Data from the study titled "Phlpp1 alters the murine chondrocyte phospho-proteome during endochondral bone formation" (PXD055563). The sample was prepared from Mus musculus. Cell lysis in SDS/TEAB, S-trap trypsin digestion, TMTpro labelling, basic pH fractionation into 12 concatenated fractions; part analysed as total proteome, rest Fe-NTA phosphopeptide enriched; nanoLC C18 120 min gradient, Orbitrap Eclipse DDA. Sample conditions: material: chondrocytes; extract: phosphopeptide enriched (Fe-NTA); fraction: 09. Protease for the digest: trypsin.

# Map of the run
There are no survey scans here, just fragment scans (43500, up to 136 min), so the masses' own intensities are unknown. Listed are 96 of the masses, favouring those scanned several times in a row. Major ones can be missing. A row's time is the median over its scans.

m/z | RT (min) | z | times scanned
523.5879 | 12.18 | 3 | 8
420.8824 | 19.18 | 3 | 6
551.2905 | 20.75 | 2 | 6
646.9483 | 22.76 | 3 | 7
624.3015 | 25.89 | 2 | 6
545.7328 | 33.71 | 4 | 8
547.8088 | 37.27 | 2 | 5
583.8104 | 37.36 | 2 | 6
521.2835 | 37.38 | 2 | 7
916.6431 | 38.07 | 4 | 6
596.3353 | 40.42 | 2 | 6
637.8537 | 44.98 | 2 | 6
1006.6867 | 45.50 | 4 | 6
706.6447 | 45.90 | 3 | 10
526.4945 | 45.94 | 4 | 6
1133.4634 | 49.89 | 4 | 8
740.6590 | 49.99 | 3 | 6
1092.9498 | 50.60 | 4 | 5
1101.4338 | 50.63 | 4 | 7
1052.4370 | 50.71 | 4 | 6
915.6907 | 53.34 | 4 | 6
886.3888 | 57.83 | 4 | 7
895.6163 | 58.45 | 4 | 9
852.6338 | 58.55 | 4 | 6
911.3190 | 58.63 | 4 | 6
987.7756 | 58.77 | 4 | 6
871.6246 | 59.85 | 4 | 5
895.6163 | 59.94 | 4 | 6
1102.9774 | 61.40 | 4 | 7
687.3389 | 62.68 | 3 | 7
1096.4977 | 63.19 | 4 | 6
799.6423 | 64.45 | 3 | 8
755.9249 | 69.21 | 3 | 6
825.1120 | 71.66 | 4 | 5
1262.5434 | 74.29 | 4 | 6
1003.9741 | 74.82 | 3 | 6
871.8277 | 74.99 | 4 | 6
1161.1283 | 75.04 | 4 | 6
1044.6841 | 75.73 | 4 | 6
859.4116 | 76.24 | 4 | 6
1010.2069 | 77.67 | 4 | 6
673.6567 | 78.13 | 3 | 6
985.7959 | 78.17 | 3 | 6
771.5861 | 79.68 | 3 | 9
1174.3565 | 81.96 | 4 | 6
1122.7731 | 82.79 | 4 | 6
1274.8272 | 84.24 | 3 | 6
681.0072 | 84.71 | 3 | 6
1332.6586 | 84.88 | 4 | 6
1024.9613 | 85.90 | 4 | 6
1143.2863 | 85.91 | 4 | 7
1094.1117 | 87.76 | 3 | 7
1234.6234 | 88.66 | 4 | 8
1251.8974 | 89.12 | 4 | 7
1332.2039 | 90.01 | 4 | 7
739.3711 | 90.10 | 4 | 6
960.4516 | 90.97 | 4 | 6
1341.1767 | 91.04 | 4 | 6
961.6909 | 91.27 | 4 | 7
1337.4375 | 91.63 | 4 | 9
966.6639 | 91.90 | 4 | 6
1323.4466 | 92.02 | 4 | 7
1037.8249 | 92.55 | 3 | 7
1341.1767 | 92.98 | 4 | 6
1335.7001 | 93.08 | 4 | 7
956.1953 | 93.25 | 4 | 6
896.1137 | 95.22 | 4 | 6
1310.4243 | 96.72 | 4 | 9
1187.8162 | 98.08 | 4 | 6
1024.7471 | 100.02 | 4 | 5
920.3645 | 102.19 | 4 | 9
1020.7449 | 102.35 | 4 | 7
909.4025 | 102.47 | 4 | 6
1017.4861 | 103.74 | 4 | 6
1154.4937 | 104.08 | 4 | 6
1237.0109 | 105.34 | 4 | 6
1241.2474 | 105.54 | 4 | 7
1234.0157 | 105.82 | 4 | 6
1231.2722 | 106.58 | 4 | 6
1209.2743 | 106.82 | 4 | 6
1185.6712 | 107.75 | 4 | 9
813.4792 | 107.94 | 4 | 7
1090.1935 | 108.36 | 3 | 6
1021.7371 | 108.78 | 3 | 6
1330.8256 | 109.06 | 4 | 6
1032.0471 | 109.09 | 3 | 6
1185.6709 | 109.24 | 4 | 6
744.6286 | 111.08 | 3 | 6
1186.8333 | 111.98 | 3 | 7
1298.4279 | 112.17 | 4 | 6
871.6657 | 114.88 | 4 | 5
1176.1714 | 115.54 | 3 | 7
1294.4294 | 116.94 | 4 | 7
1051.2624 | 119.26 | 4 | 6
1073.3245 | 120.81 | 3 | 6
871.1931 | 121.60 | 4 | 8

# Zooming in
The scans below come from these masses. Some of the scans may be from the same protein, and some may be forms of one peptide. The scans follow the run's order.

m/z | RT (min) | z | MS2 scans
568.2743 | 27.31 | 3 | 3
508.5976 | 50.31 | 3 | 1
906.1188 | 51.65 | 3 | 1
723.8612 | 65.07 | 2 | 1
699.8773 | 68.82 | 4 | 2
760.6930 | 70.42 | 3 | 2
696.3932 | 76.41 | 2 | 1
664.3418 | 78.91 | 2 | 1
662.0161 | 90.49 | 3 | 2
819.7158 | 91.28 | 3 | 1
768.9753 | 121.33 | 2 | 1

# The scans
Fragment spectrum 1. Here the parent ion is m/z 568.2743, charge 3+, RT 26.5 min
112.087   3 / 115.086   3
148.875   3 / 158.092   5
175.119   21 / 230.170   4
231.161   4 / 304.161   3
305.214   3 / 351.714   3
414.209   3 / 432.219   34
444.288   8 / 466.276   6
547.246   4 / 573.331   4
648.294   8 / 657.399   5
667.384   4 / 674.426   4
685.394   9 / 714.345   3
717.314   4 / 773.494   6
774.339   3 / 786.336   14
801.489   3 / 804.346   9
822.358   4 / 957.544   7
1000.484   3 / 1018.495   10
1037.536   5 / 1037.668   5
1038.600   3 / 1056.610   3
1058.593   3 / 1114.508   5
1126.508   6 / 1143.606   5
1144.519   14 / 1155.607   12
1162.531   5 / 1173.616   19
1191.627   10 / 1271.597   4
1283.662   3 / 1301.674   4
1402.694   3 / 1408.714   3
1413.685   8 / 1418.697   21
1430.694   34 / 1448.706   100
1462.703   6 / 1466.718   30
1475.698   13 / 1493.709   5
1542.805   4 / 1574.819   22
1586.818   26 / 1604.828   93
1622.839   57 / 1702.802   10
Assigned peaks: R-NH3 immonium (112.087), y1-NH3+ (158.092), y1+ (175.119), b1++ (231.161), y2+ (304.161), tag ion (305.214), b4++ (351.714), y3-H2O+ (414.209), y3+ (432.219), y4+ (547.246), y5+ (648.294), b4-NH3+ (685.394), y6-H3PO4+ (717.314), a5+ (773.494), b5+ (801.489), y7-H3PO4+ (804.346), b7-H3PO4+ (957.544), b8-H3PO4+ (1058.593), y11-H3PO4+ (1144.519), b9-H3PO4+ (1173.616), b9+ (1271.597), b10-H3PO4+ (1301.674), parent+ (1702.802)
Likeliest peptide: (+304.21)-RPGSVSS(+79.97)TDQER
Probability correct: 75%
Alternative assignments: (+304.21)-RPGSVS(+79.97)STDQER [20%]
Localization is not certain.
Protein: Probable E3 ubiquitin-protein ligase IRF2BPL (Irf2bpl, Q8K3X4)

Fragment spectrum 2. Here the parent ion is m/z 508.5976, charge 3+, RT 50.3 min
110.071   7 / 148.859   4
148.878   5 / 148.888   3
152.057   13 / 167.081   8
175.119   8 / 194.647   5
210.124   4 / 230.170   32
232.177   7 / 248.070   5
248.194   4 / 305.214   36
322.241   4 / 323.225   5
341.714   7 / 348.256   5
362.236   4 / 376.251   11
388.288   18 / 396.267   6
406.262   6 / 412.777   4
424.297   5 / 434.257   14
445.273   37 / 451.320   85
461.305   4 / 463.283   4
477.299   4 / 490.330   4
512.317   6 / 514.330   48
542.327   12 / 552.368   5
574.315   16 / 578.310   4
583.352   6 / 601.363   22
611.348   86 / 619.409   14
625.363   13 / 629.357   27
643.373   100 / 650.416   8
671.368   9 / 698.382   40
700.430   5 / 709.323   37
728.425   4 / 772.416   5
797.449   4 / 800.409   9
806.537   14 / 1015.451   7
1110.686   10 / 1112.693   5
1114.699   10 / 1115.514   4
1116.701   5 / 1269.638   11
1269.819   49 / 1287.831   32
Assigned peaks: tag ion (305.214), a1+ (348.256), b1+ (376.251), b2-H3PO4+ (445.273), y1+ (451.320), b3-H3PO4+ (542.327), y2+ (611.348), b4-H3PO4+ (629.357), y3+ (698.382), b4-H2O+ (709.323), b5-H3PO4+ (728.425), y4+ (797.449)
Likeliest peptide: (+304.21)-AS(+79.97)PSVSC(+57.02)K(+304.21)
Probability correct: 98%
Alternative assignments: -
Protein: Zinc finger protein 609 (Znf609, Q8BZ47)

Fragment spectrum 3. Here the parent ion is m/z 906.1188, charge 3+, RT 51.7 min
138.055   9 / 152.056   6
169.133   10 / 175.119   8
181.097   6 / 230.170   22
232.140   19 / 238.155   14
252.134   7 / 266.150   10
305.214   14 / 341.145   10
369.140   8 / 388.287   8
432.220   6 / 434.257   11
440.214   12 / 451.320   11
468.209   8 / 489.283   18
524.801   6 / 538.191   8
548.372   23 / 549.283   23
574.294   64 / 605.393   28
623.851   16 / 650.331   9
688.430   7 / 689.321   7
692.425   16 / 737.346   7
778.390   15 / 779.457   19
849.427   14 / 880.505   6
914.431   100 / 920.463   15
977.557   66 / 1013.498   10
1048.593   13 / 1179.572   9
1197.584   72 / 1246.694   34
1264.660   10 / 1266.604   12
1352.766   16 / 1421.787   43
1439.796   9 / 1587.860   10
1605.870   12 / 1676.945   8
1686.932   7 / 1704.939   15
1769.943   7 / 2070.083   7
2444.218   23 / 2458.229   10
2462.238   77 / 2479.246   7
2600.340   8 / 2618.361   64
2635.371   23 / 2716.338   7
Assigned peaks: y1+ (175.119), y3++ (181.097), y2+ (232.140), y5++ (252.134), tag ion (305.214), int PQD (341.145), y4+ (432.220), b1+ (434.257), int VPQD (440.214), b2+ (549.283), y6+ (574.294), b3+ (650.331), y7+ (689.321), b4+ (778.390), b5+ (849.427), y9+ (914.431), b6+ (920.463), y10+ (1013.498), y12-H2O+ (1179.572), y12+ (1197.584), y13-H3PO4+ (1266.604), b7+ (1352.766), b8-H3PO4+ (1421.787), b10-H3PO4+ (1605.870), b11-H3PO4+ (1704.939), y15-H3PO4+ (1769.943), y18-H3PO4+ (2070.083), parent+ (2716.338)
Likeliest peptide: (+304.21)-EDTQAAK(+304.21)S(+79.97)PSVPQDAAAEGR
Probability correct: 90%
Alternative assignments: (+304.21)-EDTQAAK(+304.21)SPS(+79.97)VPQDAAAEGR [5%]
Localization is not certain.
Protein: 5830417I10Rik protein (5830417I10Rik, Q6PB37)

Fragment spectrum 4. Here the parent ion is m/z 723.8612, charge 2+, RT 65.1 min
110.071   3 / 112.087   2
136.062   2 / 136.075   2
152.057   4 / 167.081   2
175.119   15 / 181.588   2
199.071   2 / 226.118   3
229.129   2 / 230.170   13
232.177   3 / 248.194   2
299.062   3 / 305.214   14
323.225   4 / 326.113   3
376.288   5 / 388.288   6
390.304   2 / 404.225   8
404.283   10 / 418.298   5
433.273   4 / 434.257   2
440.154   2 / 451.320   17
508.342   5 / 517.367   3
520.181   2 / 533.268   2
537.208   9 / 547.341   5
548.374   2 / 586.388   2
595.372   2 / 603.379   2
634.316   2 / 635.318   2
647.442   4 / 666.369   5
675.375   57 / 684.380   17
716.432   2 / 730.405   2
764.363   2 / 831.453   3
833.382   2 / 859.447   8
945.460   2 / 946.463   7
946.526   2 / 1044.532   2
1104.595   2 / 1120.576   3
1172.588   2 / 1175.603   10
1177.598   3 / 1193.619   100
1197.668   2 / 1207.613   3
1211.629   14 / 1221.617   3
Assigned peaks: R-NH3 immonium (112.087), y1+ (175.119), y2-NH3+ (229.129), tag ion (305.214), a1+ (376.288), y4+ (404.225), b1+ (404.283), b2+ (517.367), y5+ (533.268), b3-H3PO4+ (586.388), y6+ (634.316), y9-H3PO4+ (945.460)
Likeliest peptide: (+304.21)-VLS(+79.97)ETESAAR
Probability correct: 90%
Alternative assignments: -
Protein: Rearranged L-myc fusion sequence (Rlf, A2A7F4)

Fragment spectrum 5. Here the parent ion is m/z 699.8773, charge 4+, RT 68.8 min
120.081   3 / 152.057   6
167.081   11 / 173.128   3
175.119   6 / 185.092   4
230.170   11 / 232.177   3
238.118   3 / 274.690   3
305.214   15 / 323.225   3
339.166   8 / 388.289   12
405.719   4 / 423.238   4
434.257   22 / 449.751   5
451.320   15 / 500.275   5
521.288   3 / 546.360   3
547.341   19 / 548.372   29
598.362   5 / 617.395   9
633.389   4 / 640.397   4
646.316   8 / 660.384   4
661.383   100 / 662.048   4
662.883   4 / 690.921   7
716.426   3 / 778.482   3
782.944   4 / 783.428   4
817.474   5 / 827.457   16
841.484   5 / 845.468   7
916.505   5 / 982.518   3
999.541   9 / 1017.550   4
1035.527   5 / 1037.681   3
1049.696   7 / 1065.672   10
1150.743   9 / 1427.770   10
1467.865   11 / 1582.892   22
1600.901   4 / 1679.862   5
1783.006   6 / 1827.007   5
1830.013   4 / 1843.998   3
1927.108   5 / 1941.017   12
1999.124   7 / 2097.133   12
Assigned peaks: int PS-H2O (167.081), int PS (185.092), y2++ (274.690), tag ion (305.214), b1+ (434.257), y1+ (451.320), b2+ (547.341), y2+ (548.372), y3-H3PO4+ (617.395), a3+ (633.389), y6-H3PO4++ (640.397), b3+ (661.383), y7-H3PO4++ (690.921), y8++ (783.428), a5+ (817.474), b5-H2O+ (827.457), y10-H3PO4++ (841.484), b5+ (845.468), b6+ (916.505), b7-H2O+ (999.541), b7+ (1017.550), y4-H3PO4+ (1049.696), y5-H3PO4+ (1150.743), y8-H3PO4+ (1467.865), y9-H3PO4+ (1582.892), y11-H3PO4+ (1783.006)
Likeliest peptide: (+304.21)-EINPSATVDSTETK(+304.21)S(+79.97)PK(+304.21)
Probability correct: 99%
Alternative assignments: -
Protein: Serine/threonine-protein kinase Nek1 (Nek1, P51954)

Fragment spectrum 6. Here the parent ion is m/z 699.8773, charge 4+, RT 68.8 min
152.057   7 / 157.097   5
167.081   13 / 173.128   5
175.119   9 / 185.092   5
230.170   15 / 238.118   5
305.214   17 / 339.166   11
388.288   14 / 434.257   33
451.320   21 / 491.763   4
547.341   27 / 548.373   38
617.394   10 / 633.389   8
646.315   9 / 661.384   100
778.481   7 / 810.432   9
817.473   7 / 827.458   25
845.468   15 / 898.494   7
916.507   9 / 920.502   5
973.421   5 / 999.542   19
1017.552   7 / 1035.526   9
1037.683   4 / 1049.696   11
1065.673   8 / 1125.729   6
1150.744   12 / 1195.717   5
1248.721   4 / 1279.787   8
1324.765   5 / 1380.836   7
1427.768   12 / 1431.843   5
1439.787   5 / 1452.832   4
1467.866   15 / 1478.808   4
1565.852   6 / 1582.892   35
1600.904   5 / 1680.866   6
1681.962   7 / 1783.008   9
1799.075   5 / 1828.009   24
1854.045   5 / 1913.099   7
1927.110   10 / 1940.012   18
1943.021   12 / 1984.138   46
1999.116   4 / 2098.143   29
The same precursor as scan 5 and at about the same time. Recurring here: scan 5's b1+, b2+, b3+, b5+, b6+, b7+, y1+ and y2+.
Assigned peaks: int PS-CO (157.097), int PS-H2O (167.081), int PS (185.092), tag ion (305.214), b1+ (434.257), y1+ (451.320), b2+ (547.341), y2+ (548.373), y3-H3PO4+ (617.394), a3+ (633.389), b3+ (661.384), a5+ (817.473), b5-H2O+ (827.458), b5+ (845.468), b6-H2O+ (898.494), b6+ (916.507), b7-H2O+ (999.542), b7+ (1017.552), y4-H3PO4+ (1049.696), y5-H3PO4+ (1150.744), y5+ (1248.721), y6-H3PO4+ (1279.787), y7-H3PO4+ (1380.836), y8-H3PO4+ (1467.866), y7+ (1478.808), y8+ (1565.852), y9-H3PO4+ (1582.892), y9+ (1680.866), y10-H3PO4+ (1681.962), y11-H3PO4+ (1783.008), y12-H3PO4+ (1854.045)
Likeliest peptide: (+304.21)-EINPSATVDSTETK(+304.21)S(+79.97)PK(+304.21)
Probability correct: 99%
Alternative assignments: -
Protein: Serine/threonine-protein kinase Nek1 (Nek1, P51954)

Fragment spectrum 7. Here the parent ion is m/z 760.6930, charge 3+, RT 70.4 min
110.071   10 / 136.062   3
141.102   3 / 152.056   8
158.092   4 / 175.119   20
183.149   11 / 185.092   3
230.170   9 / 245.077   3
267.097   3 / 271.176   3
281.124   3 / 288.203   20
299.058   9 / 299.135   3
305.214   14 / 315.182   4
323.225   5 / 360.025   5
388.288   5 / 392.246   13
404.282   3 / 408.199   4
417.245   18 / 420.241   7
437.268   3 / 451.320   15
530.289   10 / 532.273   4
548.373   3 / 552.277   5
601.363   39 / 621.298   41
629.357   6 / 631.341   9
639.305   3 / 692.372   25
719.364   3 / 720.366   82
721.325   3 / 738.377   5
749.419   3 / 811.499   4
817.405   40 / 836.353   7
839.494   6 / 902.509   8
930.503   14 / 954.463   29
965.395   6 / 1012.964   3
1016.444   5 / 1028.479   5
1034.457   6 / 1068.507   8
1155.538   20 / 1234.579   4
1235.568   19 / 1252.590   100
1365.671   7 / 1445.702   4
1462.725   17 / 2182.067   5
Assigned peaks: H immonium (110.071), y1-NH3+ (158.092), y1+ (175.119), int PS (185.092), int DE (245.077), y2-NH3+ (271.176), int PSN-H2O (281.124), y2+ (288.203), int PSN (299.135), tag ion (305.214), b1+ (392.246), y3+ (417.245), y4+ (532.273), b2+ (552.277), b3-H3PO4+ (621.298), y5+ (631.341), b4-H3PO4+ (720.366), y7+ (817.405), b6-H3PO4+ (930.503), y8+ (954.463), b6+ (1028.479), y9+ (1068.507), y10+ (1155.538), y11-H2O+ (1234.579), y11-NH3+ (1235.568), y11+ (1252.590), y12+ (1365.671), y13-NH3+ (1445.702), y13+ (1462.725)
Likeliest peptide: (+304.21)-SC(+57.02)S(+79.97)VPLPSNHGEVDELR
Probability correct: 99%
Alternative assignments: -
Protein: Patatin-like phospholipase domain-containing protein 7 (Pnpla7, A2AJ88)

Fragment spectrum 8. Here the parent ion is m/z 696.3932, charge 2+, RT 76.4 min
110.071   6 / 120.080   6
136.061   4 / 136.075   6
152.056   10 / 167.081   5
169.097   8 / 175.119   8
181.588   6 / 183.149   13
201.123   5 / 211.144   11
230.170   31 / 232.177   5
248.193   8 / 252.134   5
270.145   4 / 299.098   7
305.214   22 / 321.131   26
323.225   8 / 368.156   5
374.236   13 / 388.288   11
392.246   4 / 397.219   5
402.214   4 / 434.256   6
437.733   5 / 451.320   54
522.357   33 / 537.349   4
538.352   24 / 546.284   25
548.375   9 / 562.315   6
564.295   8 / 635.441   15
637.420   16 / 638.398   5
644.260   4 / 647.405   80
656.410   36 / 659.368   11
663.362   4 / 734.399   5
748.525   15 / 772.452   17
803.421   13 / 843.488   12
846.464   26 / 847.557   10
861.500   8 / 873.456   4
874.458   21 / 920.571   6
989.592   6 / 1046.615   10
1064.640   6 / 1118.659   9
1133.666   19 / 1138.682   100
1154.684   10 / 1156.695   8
Assigned peaks: tag ion (305.214), y1+ (451.320), y2+ (522.357), b3-H3PO4+ (546.284), y3+ (635.441), b3+ (644.260), parent-H3PO4++ (647.405), b4-H3PO4+ (659.368), y4+ (748.525), b5-H3PO4+ (772.452), b6-H3PO4+ (843.488), y6+ (920.571)
Likeliest peptide: (+304.21)-S(+79.97)GDILAK(+304.21)
Probability correct: 99%
Alternative assignments: -
Protein: Proline-rich protein 5 (Prr5, Q812A5)

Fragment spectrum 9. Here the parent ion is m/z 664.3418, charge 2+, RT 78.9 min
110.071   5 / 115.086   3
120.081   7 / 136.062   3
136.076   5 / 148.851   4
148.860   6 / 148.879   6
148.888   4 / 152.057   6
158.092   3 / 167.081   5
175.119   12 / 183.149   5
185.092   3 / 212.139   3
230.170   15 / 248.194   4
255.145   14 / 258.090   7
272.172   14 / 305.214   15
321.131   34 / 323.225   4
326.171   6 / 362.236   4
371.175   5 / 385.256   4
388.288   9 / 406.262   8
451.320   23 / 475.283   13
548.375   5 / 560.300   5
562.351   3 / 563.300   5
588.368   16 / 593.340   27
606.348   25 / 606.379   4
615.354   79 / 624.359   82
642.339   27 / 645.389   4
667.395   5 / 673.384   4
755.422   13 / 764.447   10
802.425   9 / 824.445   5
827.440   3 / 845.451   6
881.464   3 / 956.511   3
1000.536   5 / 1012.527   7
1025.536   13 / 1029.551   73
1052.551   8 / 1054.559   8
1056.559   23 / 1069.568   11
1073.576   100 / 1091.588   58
Assigned peaks: y1-NH3+ (158.092), y1+ (175.119), y2-NH3+ (255.145), y2+ (272.172), tag ion (305.214), int LPC(+57.02) (371.175), y3+ (385.256), b1+ (406.262), b2-H3PO4+ (475.283), b3-H3PO4+ (588.368), parent-H3PO4++ (615.354), y5+ (642.339), y6+ (755.422), y7-H3PO4+ (824.445), b5-H3PO4+ (845.451)
Likeliest peptide: (+304.21)-TS(+79.97)LPC(+57.02)IPR
Probability correct: 99%
Alternative assignments: -
Protein: cGMP-inhibited 3',5'-cyclic phosphodiesterase 3A (Pde3a, Q9Z0X4)

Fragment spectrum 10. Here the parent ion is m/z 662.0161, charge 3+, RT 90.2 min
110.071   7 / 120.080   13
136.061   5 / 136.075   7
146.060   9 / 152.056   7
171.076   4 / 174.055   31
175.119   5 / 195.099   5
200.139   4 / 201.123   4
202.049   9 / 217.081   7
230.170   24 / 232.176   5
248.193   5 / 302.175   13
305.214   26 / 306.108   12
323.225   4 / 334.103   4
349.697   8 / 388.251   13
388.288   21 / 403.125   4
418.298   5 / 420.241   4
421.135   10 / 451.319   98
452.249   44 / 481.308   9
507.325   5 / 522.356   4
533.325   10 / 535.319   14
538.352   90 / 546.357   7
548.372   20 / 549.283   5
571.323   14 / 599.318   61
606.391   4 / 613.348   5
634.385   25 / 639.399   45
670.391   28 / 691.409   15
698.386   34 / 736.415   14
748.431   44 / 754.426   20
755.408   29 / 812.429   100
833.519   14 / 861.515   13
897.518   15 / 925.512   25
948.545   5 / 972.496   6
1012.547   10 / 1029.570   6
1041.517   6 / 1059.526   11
Assigned peaks: F immonium (120.080), int LS (201.123), int DT (217.081), tag ion (305.214), int SW(+31.99) (306.108), int W(+31.99)D (334.103), int SW(+31.99)D-H2O (403.125), int SW(+31.99)D (421.135), y1+ (451.319), b1+ (452.249), b2-CH4SO+ (535.319), y2+ (538.352), a2+ (571.323), b2+ (599.318), b3-CH4SO+ (634.385), y3+ (639.399), a3+ (670.391), b4-CH4SO+ (691.409), b3+ (698.386), y4-H2O+ (736.415), b5-CH4SO+ (748.431), y4+ (754.426), b4+ (755.408), b5+ (812.429), b6-CH4SO+ (861.515), a6+ (897.518), b6+ (925.512), b7-CH4SO+ (948.545), y5+ (972.496), b7+ (1012.547), y6-H2O+ (1041.517), y6+ (1059.526)
Likeliest peptide: (+304.21)-M(+15.99)FVGGLSW(+31.99)DTSK(+304.21)
Probability correct: 90%
Alternative assignments: -
Protein: Heterogeneous nuclear ribonucleoprotein A/B (Hnrnpab, Q99020)

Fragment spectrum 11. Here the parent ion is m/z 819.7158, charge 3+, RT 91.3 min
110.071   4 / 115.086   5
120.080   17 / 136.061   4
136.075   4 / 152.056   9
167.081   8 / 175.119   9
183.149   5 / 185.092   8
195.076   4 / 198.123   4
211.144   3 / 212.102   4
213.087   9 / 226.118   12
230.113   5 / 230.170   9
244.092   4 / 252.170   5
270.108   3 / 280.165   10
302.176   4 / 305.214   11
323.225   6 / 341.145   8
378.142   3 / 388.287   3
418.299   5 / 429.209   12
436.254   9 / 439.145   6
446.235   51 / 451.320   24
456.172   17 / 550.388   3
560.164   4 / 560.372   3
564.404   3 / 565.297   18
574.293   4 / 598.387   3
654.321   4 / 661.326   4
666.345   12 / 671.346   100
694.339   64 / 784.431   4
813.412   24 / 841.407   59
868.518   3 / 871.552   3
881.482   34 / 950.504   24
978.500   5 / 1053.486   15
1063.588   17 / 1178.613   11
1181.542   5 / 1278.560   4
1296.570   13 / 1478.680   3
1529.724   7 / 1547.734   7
Assigned peaks: F immonium (120.080), int PS-H2O (167.081), y1+ (175.119), int PL-CO (183.149), int PS (185.092), int PQ-CO (198.123), int PL (211.144), int PD (213.087), int PQ (226.118), int DQ (244.092), tag ion (305.214), int PDQ (341.145), int IS(+79.97)P (378.142), y4-NH3+ (429.209), b1+ (436.254), y4+ (446.235), int PDQD (456.172), b2+ (565.297), y5+ (574.293), y6-NH3+ (654.321), a3+ (666.345), y6+ (671.346), b3+ (694.339), y7+ (784.431), a4+ (813.412), b4+ (841.407), y8+ (881.482), y9-H3PO4+ (950.504), b6+ (1053.486), y10-H3PO4+ (1063.588), y11-H3PO4+ (1178.613), b7+ (1181.542), b8-H2O+ (1278.560), b8+ (1296.570), b10-H3PO4+ (1478.680)
Likeliest peptide: (+304.21)-MEEFPDQDIS(+79.97)PLPQPSSR
Probability correct: 99%
Alternative assignments: -
Protein: NFATC2-interacting protein (Nfatc2ip, O09130)

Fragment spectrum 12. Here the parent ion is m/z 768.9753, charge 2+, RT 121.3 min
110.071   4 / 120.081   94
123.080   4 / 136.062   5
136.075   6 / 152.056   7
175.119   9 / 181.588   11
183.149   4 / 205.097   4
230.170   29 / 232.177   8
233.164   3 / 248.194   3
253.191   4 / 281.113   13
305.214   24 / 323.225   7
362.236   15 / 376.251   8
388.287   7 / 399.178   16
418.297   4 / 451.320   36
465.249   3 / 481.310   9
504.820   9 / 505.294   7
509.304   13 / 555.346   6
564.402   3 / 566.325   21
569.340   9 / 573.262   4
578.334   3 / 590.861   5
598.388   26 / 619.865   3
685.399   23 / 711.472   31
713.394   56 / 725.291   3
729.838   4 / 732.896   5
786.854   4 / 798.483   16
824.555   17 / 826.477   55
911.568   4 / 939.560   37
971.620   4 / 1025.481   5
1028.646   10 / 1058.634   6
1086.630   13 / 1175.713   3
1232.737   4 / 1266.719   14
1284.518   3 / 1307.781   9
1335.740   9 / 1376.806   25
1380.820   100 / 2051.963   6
Assigned peaks: F immonium (120.081), int FG (205.097), tag ion (305.214), b1+ (362.236), y1+ (451.320), int FGFI (465.249), a2+ (481.310), b2+ (509.304), b3+ (566.325), y2+ (598.388), a4+ (685.399), y3+ (711.472), b4+ (713.394), a5+ (798.483), y4+ (824.555), b5+ (826.477), a6+ (911.568), b6+ (939.560), y5+ (971.620), y6+ (1028.646), a7+ (1058.634), b7+ (1086.630), y7+ (1175.713)
Likeliest peptide: (+304.21)-GFGFILFK(+304.21)
Probability correct: 99%
Alternative assignments: -
Protein: Heterogeneous nuclear ribonucleoprotein A/B (Hnrnpab, Q99020)

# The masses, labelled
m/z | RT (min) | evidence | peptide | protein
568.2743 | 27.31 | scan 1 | (+304.21)-RPGSVSS(+79.97)TDQER (site uncertain) | Irf2bpl
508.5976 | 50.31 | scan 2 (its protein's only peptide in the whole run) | (+304.21)-AS(+79.97)PSVSC(+57.02)K(+304.21) | Znf609 (rests on one peptide)
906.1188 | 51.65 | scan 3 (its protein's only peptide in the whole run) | (+304.21)-EDTQAAK(+304.21)S(+79.97)PSVPQDAAAEGR (site uncertain) | 5830417I10Rik protein (Q6PB37) (rests on one peptide)
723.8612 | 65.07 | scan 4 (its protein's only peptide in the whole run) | (+304.21)-VLS(+79.97)ETESAAR | Rlf (rests on one peptide)
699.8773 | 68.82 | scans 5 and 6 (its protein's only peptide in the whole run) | (+304.21)-EINPSATVDSTETK(+304.21)S(+79.97)PK(+304.21) | Nek1 (rests on one peptide)
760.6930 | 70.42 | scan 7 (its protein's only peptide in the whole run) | (+304.21)-SC(+57.02)S(+79.97)VPLPSNHGEVDELR | Pnpla7 (rests on one peptide)
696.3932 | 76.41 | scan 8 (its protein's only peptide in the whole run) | (+304.21)-S(+79.97)GDILAK(+304.21) | Prr5 (rests on one peptide)
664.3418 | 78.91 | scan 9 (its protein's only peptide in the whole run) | (+304.21)-TS(+79.97)LPC(+57.02)IPR | Pde3a (rests on one peptide)
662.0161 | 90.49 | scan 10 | (+304.21)-M(+15.99)FVGGLSW(+31.99)DTSK(+304.21) | Hnrnpab
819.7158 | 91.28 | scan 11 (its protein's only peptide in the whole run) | (+304.21)-MEEFPDQDIS(+79.97)PLPQPSSR | Nfatc2ip (rests on one peptide)
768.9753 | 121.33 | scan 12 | (+304.21)-GFGFILFK(+304.21) | Hnrnpab

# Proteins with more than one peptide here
- Scans 10 and 12: 2 peptides of Heterogeneous nuclear ribonucleoprotein A/B (Hnrnpab, Q99020). These scans cover residues 77-88 and 117-124 of its 285 residues.